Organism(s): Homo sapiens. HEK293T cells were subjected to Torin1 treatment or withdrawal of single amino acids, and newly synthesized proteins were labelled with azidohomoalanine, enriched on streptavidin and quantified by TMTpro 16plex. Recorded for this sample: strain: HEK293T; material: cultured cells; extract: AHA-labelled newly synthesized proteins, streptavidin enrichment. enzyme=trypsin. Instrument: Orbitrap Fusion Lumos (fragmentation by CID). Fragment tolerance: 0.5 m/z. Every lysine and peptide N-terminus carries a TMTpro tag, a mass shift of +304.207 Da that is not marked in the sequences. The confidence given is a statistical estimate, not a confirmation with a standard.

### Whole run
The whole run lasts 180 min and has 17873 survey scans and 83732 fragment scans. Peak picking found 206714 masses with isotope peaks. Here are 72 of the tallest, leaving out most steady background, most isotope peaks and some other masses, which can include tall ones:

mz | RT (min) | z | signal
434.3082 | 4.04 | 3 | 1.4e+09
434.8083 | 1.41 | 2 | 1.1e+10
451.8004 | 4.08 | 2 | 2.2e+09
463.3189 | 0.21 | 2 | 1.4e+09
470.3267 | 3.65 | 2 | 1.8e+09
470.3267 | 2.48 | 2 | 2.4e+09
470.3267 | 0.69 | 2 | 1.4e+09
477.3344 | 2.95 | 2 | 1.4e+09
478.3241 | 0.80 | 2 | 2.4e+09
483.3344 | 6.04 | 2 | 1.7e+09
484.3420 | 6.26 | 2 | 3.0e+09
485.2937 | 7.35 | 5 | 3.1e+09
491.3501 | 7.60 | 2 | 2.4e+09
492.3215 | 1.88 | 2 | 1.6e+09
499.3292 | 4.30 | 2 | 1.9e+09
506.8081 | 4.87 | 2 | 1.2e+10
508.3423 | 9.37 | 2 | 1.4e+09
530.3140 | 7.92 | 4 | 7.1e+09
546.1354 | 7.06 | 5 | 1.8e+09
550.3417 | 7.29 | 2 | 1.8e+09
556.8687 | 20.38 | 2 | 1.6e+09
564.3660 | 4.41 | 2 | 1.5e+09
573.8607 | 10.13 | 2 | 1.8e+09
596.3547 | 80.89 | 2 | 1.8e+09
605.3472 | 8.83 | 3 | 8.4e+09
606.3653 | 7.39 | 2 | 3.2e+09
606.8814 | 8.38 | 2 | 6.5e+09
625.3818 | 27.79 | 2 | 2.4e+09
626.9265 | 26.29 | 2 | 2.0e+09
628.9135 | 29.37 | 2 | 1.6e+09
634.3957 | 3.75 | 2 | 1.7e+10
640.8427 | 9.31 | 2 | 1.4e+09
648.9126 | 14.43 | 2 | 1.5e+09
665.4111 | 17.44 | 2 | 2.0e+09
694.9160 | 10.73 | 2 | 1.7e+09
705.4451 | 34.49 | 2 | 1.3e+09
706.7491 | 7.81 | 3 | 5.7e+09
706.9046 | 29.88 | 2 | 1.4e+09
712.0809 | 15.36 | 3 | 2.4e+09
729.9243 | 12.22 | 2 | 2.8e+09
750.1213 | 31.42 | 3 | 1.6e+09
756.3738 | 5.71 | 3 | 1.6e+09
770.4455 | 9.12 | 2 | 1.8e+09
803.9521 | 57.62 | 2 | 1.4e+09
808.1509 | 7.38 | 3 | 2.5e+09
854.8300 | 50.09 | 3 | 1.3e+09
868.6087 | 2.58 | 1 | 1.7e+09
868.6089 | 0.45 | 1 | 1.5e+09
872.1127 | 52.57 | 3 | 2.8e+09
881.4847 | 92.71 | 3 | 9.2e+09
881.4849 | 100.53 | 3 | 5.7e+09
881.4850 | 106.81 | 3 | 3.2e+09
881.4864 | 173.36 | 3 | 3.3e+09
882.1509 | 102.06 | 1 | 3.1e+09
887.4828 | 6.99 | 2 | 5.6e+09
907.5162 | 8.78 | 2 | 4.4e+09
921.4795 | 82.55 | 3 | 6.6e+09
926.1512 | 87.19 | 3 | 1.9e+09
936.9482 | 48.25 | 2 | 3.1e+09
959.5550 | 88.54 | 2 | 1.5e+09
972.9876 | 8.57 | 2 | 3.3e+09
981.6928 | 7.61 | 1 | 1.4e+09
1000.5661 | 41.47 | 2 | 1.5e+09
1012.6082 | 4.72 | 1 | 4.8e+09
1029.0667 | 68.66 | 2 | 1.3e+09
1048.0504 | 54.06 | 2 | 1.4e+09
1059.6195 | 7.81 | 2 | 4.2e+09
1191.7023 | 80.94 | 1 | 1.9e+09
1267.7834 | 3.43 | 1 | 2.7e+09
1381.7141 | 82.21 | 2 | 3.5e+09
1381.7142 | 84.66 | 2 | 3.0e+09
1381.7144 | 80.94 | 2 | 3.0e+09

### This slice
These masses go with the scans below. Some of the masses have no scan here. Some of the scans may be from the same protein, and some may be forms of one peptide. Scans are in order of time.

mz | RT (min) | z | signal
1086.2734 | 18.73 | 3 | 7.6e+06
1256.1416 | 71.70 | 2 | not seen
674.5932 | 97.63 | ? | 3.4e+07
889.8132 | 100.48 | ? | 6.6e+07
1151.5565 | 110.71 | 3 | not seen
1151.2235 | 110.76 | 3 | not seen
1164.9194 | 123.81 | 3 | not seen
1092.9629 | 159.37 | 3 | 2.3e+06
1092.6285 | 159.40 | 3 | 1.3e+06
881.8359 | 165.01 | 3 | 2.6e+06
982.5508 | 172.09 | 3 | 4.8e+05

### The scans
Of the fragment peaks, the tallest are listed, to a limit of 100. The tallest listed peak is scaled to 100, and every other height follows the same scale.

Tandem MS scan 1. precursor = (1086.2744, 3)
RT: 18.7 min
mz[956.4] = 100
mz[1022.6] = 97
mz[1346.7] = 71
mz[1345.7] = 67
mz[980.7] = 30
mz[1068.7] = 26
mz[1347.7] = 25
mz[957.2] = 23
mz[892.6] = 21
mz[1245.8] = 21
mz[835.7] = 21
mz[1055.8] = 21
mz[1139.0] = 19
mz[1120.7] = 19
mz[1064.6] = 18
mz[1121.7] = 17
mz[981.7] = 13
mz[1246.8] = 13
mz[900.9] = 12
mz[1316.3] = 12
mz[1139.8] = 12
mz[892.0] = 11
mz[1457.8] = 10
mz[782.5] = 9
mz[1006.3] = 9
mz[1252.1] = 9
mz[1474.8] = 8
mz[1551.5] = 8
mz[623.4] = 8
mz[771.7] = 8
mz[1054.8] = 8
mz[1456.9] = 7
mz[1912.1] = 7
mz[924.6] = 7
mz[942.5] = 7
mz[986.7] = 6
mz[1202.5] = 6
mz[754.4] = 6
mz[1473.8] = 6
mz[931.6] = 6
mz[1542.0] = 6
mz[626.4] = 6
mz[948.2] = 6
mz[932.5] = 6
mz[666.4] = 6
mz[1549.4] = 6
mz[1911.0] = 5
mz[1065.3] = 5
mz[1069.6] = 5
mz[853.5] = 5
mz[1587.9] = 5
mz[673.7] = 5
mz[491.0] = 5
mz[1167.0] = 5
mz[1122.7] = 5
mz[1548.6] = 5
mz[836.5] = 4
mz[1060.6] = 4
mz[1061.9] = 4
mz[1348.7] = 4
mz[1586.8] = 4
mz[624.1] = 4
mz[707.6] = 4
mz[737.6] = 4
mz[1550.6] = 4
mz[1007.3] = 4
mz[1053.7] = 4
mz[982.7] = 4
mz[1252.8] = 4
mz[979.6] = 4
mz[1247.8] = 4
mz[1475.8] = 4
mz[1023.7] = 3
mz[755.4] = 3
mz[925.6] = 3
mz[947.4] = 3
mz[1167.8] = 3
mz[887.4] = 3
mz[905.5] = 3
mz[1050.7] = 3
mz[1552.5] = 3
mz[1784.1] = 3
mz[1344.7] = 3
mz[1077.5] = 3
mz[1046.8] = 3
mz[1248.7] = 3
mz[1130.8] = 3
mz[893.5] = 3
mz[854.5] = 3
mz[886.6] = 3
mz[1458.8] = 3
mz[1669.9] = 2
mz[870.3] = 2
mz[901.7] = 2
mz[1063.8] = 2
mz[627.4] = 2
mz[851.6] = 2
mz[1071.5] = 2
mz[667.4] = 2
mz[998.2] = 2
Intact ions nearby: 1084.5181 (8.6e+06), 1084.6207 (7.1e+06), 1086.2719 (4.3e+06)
Interpreted peaks:
ion	m/z
y6	626.4
y7	754.4
y8	853.5
y9	924.6
y11	1120.7
y13	1345.7
y14	1473.8
y15	1586.8
y22²⁺	1139.0
b2	851.6
b3	980.7
b6	1245.8
b6²⁺	623.4
b11	1784.1
b11²⁺	892.6
b12	1912.1
b12²⁺	956.4
b18²⁺	1252.1
b19²⁺	1316.3
b22²⁺	1457.8
y6 iso1	627.4
y7 iso1	755.4
y8 iso1	854.5
y9 iso1	925.6
b3 iso1	981.7
b6 iso1	1246.8
y15 iso1	1587.9
Assignment: NKEPPAPAQQ(+0.98)LQPQPVAVQGPEPAR (low, 40%); alternatively NKEPPAPAQ(+0.98)QLQPQPVAVQGPEPAR (very low, 35%); alternatively NKEPPAPAQQLQ(+0.98)PQPVAVQGPEPAR (very low, 15%)
Localization is not certain.
From: Putative divalent cation/proton antiporter TMEM165 (TMEM165, Q9HC07)

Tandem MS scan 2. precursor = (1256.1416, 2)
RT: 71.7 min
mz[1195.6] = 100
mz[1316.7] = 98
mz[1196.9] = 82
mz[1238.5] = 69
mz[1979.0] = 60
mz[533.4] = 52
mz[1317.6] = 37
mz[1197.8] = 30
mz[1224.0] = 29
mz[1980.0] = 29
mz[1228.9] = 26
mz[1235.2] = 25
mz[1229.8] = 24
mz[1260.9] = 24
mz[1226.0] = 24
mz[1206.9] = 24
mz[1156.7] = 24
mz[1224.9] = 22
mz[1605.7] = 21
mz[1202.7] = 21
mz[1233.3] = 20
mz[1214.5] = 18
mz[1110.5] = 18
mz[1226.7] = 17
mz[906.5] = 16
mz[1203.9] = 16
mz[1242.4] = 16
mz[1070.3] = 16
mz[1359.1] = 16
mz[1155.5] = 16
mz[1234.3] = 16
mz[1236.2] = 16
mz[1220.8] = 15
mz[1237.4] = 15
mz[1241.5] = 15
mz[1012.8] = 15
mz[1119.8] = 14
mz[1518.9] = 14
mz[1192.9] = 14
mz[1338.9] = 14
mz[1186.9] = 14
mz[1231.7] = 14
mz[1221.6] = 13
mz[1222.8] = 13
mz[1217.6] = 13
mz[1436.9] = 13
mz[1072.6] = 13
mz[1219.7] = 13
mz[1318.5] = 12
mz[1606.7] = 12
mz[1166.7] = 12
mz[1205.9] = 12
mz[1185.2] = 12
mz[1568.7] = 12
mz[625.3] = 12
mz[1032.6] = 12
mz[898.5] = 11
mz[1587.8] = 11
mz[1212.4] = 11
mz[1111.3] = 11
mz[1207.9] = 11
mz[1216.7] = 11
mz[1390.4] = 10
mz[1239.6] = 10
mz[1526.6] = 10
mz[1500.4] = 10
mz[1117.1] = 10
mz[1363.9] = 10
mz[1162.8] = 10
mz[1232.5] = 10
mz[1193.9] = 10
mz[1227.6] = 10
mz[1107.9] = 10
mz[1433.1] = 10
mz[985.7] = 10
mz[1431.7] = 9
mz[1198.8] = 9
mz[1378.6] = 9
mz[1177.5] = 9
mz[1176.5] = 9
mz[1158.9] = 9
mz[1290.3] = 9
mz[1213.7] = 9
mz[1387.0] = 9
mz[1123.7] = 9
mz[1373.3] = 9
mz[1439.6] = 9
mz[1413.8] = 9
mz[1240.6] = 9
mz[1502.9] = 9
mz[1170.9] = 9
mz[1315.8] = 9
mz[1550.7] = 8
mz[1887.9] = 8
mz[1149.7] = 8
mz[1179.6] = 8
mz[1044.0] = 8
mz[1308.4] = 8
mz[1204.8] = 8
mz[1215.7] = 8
Interpreted peaks:
ion	m/z
y3	625.3
y6	898.5
y7	985.7
y8	1072.6
y9	1219.7
y10	1316.7
y11	1431.7
y12	1518.9
y13	1605.7
y16	1979.0
b2	533.4
b5	906.5
b8	1195.6
b10	1439.6
y13-H2O	1587.8
b8-H2O	1177.5
y10 iso1	1317.6
y13 iso1	1606.7
y16 iso1	1980.0
Assignment: LDPFESSDPFSSSSVSSK (very high, 99%)
From: Epidermal growth factor receptor substrate 15-like 1 (EPS15L1, Q9UBC2)

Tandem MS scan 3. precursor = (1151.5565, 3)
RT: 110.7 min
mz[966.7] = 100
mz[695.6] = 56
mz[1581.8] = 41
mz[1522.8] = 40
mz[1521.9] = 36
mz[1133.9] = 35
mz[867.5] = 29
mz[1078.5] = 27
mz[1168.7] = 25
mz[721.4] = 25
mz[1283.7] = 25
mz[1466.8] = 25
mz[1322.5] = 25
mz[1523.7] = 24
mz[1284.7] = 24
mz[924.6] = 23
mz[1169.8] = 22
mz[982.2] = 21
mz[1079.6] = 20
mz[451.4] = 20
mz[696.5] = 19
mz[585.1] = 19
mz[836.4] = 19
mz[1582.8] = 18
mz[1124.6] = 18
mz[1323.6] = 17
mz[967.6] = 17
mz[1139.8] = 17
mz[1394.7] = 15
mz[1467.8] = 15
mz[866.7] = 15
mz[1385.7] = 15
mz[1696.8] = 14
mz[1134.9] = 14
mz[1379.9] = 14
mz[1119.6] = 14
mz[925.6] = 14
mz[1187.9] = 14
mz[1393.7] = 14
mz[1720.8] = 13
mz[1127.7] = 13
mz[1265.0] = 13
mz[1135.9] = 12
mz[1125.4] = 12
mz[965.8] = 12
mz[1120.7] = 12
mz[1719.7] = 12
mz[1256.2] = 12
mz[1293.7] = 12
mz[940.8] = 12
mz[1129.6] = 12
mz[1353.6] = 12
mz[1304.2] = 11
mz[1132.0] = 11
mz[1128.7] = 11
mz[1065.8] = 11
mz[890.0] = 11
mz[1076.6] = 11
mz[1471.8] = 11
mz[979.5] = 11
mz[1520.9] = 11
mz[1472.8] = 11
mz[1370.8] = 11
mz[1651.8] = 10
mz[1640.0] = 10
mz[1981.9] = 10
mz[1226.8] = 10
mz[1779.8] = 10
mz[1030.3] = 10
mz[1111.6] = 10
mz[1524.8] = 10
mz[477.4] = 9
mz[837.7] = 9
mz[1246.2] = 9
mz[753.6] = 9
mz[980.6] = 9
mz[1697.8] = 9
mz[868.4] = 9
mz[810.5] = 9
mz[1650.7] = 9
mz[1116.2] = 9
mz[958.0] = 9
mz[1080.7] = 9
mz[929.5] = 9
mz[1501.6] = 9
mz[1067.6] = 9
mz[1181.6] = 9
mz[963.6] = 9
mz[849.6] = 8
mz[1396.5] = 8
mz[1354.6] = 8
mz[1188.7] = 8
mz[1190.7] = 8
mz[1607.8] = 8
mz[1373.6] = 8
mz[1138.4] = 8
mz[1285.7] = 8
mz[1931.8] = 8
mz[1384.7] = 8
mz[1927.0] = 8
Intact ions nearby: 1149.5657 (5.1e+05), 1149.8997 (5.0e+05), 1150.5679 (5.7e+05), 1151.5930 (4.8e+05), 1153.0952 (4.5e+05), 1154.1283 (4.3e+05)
Interpreted peaks:
ion	m/z
y1	451.4
y3	695.6
y4	810.5
y5	867.5
y6	924.6
y8	1168.7
y9	1283.7
y10	1384.7
y11	1471.8
y18²⁺	1139.8
b2	477.4
b4	721.4
b6	963.6
b7	1078.5
b10	1393.7
b11	1522.8
b12	1650.7
b13	1779.8
b15	1981.9
b23²⁺	1379.9
b17-H2O²⁺	1076.6
b18-H2O²⁺	1133.9
b20-H2O²⁺	1256.2
b23-H2O²⁺	1370.8
b5 or y5-H2O	849.6
b21²⁺ or y21-H2O²⁺	1293.7
y3 iso1	696.5
y5 iso1	868.4
y6 iso1	925.6
b7 iso1	1079.6
y8 iso1	1169.8
y9 iso1	1284.7
y11 iso1	1472.8
b11 iso1	1523.7
b12 iso1	1651.8
Assignment: GDPFQNDPFAEQQ(+0.98)TTSTDPFGGDPFK (low, 45%); alternatively GDPFQNDPFAEQ(+0.98)QTTSTDPFGGDPFK (very low, 35%); alternatively GDPFQN(+0.98)DPFAEQQTTSTDPFGGDPFK (very low, 5%)
Localization is not certain.
From: Epidermal growth factor receptor substrate 15-like 1 (EPS15L1, Q9UBC2)

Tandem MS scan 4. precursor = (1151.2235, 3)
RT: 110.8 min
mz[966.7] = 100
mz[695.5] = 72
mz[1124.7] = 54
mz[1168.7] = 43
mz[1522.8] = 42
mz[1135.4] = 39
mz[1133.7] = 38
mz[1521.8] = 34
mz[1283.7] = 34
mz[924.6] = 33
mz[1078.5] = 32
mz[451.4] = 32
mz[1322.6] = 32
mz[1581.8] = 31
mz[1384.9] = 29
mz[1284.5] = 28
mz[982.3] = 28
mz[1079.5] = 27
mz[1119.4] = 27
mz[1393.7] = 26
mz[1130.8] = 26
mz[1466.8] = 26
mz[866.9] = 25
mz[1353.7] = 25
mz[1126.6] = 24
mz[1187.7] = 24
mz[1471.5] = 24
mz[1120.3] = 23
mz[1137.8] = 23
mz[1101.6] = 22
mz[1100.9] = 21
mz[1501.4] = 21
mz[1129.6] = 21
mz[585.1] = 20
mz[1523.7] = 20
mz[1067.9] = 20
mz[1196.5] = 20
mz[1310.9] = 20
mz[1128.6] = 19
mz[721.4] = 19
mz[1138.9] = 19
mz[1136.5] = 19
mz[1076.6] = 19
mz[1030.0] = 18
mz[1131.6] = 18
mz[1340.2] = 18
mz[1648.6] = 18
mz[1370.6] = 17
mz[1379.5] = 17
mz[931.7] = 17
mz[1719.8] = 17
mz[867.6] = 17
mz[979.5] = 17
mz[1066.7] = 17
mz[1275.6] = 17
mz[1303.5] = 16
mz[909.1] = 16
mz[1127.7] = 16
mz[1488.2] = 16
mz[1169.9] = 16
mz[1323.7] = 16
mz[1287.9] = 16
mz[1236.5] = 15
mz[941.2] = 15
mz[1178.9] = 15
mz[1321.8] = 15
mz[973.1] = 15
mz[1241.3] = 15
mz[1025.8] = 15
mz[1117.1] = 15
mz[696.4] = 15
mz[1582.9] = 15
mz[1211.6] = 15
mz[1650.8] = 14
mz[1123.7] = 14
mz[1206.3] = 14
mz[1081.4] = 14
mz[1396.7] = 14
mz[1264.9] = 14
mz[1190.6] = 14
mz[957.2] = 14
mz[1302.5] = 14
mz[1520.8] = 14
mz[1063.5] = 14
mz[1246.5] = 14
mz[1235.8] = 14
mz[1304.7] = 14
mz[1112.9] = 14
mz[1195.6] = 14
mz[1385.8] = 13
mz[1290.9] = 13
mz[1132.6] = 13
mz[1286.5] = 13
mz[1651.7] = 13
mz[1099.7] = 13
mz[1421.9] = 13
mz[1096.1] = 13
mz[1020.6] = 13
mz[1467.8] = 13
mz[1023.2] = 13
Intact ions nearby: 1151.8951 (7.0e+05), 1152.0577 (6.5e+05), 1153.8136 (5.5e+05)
Interpreted peaks:
ion	m/z
y1	451.4
y3	695.5
y5	867.6
y6	924.6
y8	1168.7
y9	1283.7
y10	1384.9
y16²⁺	1030.0
y19²⁺	1187.7
y24²⁺	1488.2
b4	721.4
b7	1078.5
b9	1322.6
b10	1393.7
b11	1522.8
b12	1650.8
b20²⁺	1264.9
b22²⁺	1321.8
b25²⁺	1501.4
b14-H2O²⁺	931.7
b18-H2O²⁺	1133.7
y3 iso1	696.4
b7 iso1	1079.5
y8 iso1	1169.9
y9 iso1	1284.5
b9 iso1	1323.7
y10 iso1	1385.8
b11 iso1	1523.7
b12 iso1	1651.7
Assignment: GDPFQNDPFAEQQTTSTDPFGGDPFK (very high, 99%)
From: Epidermal growth factor receptor substrate 15-like 1 (EPS15L1, Q9UBC2)

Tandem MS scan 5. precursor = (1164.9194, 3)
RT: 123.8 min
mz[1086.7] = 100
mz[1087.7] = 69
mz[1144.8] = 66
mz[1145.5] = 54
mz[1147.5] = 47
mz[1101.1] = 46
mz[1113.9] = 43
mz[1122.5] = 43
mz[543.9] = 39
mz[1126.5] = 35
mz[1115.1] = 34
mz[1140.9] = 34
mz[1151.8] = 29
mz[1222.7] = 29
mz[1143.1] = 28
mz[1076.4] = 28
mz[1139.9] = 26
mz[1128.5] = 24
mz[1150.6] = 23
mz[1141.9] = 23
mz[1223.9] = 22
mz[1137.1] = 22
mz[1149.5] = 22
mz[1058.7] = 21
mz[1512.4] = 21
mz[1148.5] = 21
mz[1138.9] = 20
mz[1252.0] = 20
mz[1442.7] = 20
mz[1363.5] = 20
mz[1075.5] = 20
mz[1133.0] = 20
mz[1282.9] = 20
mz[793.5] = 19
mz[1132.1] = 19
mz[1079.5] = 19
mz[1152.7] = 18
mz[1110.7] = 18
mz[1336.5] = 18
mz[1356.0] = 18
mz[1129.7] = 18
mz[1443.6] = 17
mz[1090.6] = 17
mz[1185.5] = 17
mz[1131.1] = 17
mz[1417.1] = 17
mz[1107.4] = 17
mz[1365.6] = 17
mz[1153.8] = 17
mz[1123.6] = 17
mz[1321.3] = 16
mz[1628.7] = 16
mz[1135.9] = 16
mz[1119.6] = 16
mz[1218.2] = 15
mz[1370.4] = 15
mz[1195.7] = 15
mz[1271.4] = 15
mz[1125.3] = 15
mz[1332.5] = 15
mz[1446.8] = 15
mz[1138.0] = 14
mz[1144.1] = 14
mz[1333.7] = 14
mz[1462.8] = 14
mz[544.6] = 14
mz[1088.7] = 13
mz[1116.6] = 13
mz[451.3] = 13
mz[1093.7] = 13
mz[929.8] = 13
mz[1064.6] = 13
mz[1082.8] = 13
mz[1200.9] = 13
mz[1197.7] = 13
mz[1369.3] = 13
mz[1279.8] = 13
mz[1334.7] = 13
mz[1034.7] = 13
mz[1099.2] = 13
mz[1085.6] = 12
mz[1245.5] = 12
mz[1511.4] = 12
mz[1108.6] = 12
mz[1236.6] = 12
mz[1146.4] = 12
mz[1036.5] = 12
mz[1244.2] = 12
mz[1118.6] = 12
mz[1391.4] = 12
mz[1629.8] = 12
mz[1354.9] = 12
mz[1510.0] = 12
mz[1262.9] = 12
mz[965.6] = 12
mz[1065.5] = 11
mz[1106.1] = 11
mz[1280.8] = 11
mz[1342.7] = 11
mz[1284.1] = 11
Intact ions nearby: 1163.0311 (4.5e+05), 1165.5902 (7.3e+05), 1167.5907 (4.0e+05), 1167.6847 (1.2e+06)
Interpreted peaks:
ion	m/z
y1	451.3
y5	793.5
y8	1086.7
y8²⁺	543.9
b7	1075.5
b8	1222.7
b9	1279.8
b10	1442.7
b11	1628.7
b13²⁺	929.8
b15²⁺	1058.7
y9-NH3	1197.7
y8 iso1	1087.7
b9 iso1	1280.8
b10 iso1	1443.6
b11 iso1	1629.8
Assignment: EENDLGLFGYWQTEEYQPPVAVDGK (high, 90%)
From: DNA repair protein complementing XP-C cells (XPC, Q01831)

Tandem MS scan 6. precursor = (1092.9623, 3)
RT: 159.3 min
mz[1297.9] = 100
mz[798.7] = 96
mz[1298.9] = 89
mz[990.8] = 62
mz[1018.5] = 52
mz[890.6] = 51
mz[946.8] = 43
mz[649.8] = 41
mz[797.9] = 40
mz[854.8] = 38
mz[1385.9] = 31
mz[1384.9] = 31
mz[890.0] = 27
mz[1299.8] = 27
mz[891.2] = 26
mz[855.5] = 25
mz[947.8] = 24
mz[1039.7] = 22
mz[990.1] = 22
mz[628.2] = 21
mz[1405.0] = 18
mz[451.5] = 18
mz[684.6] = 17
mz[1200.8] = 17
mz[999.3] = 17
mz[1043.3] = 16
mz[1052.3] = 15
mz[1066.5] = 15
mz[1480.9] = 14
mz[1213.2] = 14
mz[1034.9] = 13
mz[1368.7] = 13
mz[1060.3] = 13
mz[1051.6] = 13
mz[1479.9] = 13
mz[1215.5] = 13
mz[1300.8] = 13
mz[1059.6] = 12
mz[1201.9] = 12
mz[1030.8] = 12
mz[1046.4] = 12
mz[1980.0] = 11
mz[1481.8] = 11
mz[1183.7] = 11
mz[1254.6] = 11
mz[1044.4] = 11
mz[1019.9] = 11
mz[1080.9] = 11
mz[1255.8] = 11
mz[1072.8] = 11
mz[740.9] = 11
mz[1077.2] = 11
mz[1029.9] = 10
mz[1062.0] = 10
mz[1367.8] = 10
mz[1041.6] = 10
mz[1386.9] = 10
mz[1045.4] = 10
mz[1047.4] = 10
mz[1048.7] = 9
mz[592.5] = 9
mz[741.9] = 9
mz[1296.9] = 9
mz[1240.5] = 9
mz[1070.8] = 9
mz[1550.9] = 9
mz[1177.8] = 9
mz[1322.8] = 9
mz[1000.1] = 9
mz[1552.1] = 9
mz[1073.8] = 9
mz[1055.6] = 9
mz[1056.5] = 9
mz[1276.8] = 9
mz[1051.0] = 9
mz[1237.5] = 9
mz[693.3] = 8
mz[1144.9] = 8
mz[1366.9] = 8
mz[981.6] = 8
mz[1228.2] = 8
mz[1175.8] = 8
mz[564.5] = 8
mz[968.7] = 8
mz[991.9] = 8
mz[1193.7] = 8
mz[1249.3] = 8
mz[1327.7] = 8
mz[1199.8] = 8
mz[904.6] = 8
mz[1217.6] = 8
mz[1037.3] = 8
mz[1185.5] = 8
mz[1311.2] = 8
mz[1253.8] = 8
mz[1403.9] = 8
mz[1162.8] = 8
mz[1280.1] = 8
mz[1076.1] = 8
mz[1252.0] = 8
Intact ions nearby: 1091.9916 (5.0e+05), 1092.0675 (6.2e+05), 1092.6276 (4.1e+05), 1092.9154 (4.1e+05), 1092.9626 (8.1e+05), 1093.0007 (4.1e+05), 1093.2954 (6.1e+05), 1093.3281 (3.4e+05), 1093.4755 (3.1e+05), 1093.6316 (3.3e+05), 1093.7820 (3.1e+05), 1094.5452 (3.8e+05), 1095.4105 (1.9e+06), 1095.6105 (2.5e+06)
Interpreted peaks:
ion	m/z
y1	451.5
y2	564.5
y5	904.6
y8	1200.8
y9	1297.9
y9²⁺	649.8
y10	1384.9
y20²⁺	1175.8
y23²⁺	1327.7
b8	1041.6
b10	1183.7
b11	1254.6
b12	1367.8
b14²⁺	797.9
b15²⁺	854.8
b16²⁺	890.0
b17²⁺	946.8
b18²⁺	990.1
y10-H2O	1366.9
y11-H2O	1479.9
y11-NH3	1480.9
b22-H2O²⁺	1177.8
y8 iso1	1201.9
b11 iso1	1255.8
y9 iso1	1298.9
y10 iso1	1385.9
Assignment: GFGGAMTDAAALNILALSPPAQNLLLK at M+1 (moderate, 80%)
From: Lysosomal acid glucosylceramidase (GBA1, P04062), if the peptide is right

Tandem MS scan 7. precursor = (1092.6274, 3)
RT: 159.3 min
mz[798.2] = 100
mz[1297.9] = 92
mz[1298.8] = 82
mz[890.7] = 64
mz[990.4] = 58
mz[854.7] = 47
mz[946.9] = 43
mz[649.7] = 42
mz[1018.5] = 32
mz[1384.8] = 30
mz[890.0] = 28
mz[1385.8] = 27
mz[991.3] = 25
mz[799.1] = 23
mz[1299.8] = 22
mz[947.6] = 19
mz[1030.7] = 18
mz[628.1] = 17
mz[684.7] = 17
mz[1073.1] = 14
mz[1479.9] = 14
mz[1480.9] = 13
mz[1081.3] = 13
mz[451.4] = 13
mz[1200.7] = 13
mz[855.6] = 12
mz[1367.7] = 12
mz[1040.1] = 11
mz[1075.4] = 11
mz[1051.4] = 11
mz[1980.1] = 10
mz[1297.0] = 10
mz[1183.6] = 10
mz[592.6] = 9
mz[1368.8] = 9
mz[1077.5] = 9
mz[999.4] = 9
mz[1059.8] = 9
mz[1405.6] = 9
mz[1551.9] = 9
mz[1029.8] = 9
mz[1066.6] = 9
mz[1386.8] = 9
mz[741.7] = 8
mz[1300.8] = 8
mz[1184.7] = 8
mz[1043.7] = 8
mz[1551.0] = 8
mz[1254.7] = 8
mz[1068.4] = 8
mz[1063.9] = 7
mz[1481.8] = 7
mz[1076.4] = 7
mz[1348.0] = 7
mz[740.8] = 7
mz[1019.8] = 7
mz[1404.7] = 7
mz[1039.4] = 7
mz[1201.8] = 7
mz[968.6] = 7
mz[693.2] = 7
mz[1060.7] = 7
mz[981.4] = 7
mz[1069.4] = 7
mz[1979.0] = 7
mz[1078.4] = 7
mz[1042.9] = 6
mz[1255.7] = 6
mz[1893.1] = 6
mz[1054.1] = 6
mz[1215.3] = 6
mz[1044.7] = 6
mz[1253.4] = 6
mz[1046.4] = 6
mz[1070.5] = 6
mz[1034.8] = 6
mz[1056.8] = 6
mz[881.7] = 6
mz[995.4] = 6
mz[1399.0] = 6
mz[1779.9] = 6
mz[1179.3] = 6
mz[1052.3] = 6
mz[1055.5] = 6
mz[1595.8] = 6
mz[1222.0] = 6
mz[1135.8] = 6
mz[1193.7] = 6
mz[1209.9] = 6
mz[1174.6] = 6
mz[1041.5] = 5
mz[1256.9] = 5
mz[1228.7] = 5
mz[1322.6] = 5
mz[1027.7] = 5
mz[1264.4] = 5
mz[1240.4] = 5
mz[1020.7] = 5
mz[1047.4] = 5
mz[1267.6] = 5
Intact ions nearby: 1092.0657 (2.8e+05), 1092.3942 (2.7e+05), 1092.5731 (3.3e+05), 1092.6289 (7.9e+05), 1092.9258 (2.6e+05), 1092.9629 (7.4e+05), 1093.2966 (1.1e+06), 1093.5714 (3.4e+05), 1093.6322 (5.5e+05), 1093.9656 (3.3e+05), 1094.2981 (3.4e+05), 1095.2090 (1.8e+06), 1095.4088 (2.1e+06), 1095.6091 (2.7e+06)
Interpreted peaks:
ion	m/z
y1	451.4
y8	1200.7
y9	1297.9
y9²⁺	649.7
y10	1384.8
y10²⁺	693.2
b8	1041.5
b10	1183.6
b11	1254.7
b11²⁺	628.1
b12	1367.7
b13²⁺	741.7
b14²⁺	798.2
b15²⁺	854.7
b16²⁺	890.0
b17²⁺	946.9
b18	1979.0
b18²⁺	990.4
y11-H2O	1479.9
y12-H2O	1551.0
y12-NH3	1551.9
b19-H2O²⁺	1029.8
b10 iso1	1184.7
y8 iso1	1201.8
b11 iso1	1255.7
y9 iso1	1298.8
b12 iso1	1368.8
y10 iso1	1385.8
y11-H2O iso1	1480.9
Assignment: GFGGAMTDAAALNILALSPPAQNLLLK (high, 90%)
From: Lysosomal acid glucosylceramidase (GBA1, P04062)

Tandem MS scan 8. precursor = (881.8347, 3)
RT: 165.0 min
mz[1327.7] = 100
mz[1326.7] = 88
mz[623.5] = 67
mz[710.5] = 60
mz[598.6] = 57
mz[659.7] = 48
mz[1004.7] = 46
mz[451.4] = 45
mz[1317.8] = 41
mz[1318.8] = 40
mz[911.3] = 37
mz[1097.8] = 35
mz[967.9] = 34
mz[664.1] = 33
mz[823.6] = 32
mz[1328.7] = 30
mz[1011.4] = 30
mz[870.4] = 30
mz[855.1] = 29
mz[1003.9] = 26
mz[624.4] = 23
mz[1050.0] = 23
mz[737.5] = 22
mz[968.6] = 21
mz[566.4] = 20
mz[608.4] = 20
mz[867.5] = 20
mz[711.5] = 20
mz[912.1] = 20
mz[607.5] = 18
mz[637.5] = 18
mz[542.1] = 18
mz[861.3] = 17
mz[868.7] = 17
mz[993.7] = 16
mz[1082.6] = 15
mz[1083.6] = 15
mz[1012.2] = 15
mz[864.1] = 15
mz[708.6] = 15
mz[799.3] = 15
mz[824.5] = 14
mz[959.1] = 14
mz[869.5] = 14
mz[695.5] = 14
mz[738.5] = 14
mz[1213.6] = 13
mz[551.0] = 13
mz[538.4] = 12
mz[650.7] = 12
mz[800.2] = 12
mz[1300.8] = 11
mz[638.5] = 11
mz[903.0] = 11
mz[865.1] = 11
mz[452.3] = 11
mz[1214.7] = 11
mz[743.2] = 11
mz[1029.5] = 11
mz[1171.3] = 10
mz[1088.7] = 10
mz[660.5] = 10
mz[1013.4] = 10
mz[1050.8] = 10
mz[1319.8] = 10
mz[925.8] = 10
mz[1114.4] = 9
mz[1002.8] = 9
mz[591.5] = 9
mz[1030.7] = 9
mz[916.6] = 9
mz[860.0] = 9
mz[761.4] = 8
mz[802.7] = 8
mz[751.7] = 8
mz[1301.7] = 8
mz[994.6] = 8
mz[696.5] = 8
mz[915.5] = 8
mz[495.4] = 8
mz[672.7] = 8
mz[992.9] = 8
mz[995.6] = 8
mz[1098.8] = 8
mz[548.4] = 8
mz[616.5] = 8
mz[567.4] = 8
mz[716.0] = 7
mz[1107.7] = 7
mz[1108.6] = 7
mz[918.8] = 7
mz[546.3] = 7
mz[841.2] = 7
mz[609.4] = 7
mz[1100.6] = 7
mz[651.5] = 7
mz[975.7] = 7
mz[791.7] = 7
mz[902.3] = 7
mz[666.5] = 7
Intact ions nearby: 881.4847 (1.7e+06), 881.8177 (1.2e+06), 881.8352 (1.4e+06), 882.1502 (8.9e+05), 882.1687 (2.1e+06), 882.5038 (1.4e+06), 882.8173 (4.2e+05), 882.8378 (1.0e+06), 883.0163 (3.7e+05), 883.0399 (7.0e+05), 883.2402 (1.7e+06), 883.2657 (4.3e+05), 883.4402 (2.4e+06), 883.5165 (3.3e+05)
Interpreted peaks:
ion	m/z
y1	451.4
y2	566.4
y3	623.5
y4	710.5
y5	823.6
y7	993.7
y8	1107.7
y10	1317.8
y10²⁺	659.7
y11²⁺	716.0
b2	567.4
b4	737.5
b7	1100.6
b8	1213.6
b9	1326.7
b9²⁺	664.1
b14²⁺	911.3
b15²⁺	967.9
y2-H2O	548.4
y7-H2O	975.7
y10-NH3	1300.8
b7-H2O	1082.6
b14-H2O²⁺	902.3
y4 iso1	711.5
b4 iso1	738.5
y5 iso1	824.5
y7 iso1	994.6
b8 iso1	1214.7
y10-NH3 iso1	1301.7
y10 iso1	1318.8
Assignment: FDGIFESLLPINGLLSGDK (very high, 99%)
From: Epidermal growth factor receptor substrate 15-like 1 (EPS15L1, Q9UBC2)

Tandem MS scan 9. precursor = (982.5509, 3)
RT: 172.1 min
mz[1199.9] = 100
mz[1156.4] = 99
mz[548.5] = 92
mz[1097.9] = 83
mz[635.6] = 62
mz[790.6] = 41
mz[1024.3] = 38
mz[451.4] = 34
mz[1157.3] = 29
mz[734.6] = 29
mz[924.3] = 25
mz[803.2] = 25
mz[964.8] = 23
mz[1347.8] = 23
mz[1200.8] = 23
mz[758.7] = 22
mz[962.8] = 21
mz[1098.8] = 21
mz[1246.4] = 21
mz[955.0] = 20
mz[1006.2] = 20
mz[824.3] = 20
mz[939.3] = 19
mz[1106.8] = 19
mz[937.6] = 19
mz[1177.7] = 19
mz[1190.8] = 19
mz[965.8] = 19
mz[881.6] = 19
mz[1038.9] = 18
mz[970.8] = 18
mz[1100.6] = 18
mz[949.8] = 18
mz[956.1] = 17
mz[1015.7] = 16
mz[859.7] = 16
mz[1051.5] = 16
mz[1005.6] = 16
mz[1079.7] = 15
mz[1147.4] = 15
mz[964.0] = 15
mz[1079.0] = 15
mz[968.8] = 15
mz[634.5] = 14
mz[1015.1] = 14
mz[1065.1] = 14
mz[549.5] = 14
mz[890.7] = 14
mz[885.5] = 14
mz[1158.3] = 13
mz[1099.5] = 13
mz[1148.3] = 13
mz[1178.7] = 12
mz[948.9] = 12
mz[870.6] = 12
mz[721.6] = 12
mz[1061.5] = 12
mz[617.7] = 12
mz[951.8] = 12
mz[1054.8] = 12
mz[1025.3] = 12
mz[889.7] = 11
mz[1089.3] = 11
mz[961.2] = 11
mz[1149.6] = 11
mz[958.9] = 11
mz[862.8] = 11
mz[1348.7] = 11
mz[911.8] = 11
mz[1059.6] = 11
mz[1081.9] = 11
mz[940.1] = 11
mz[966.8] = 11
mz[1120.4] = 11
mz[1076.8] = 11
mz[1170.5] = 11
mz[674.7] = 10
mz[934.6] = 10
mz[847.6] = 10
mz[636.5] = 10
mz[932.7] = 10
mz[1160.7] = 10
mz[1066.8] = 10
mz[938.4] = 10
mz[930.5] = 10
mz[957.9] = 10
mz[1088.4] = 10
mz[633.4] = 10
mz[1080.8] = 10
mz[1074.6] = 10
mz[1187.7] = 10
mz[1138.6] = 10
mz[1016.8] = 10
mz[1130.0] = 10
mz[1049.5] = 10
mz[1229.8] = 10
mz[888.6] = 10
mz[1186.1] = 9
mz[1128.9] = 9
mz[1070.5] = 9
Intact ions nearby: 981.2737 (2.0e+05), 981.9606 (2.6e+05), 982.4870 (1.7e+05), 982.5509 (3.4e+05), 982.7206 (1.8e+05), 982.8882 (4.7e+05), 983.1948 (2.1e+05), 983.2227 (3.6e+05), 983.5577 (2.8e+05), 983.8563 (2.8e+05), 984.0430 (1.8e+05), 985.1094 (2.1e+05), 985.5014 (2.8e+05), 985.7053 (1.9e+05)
Interpreted peaks:
ion	m/z
y1	451.4
y2	548.5
y3	635.6
y4	734.6
y5	881.6
y6	968.8
b5	890.7
b7	1106.8
b8	1177.7
b10	1347.8
b13²⁺	824.3
b14²⁺	888.6
b15²⁺	939.3
b19²⁺	1156.4
b20²⁺	1199.9
b17-H2O²⁺	1024.3
b18-H2O²⁺	1097.9
y2 iso1	549.5
y3 iso1	636.5
b8 iso1	1178.7
b10 iso1	1348.7
Assignment: LIDMLSEAGLSVIETTSFVSPK (very high, 99%)
From: Hydroxymethylglutaryl-CoA lyase, mitochondrial (HMGCL, P35914)

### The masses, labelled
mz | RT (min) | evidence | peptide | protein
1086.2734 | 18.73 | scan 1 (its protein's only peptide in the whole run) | NKEPPAPAQQ(+0.98)LQPQPVAVQGPEPAR (site uncertain) | TMEM165 (rests on one peptide)
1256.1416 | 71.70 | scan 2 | LDPFESSDPFSSSSVSSK | EPS15L1
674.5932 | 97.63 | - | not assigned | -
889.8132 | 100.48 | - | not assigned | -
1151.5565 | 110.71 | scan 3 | GDPFQNDPFAEQQ(+0.98)TTSTDPFGGDPFK (site uncertain) | EPS15L1
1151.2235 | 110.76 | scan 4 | GDPFQNDPFAEQQTTSTDPFGGDPFK | EPS15L1
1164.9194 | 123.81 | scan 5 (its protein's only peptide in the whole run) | EENDLGLFGYWQTEEYQPPVAVDGK | XPC (rests on one peptide)
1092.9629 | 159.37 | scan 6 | GFGGAMTDAAALNILALSPPAQNLLLK at M+1 (uncertain) | GBA1, if the peptide is right
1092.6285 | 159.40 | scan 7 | GFGGAMTDAAALNILALSPPAQNLLLK | GBA1
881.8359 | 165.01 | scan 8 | FDGIFESLLPINGLLSGDK | EPS15L1
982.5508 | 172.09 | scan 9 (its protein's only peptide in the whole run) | LIDMLSEAGLSVIETTSFVSPK | HMGCL (rests on one peptide)

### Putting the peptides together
- Scans 2, 3, 4 and 8: 3 peptides of Epidermal growth factor receptor substrate 15-like 1 (EPS15L1, Q9UBC2). These scans cover residues 131-149, 639-664 and 702-719 of its 864 residues.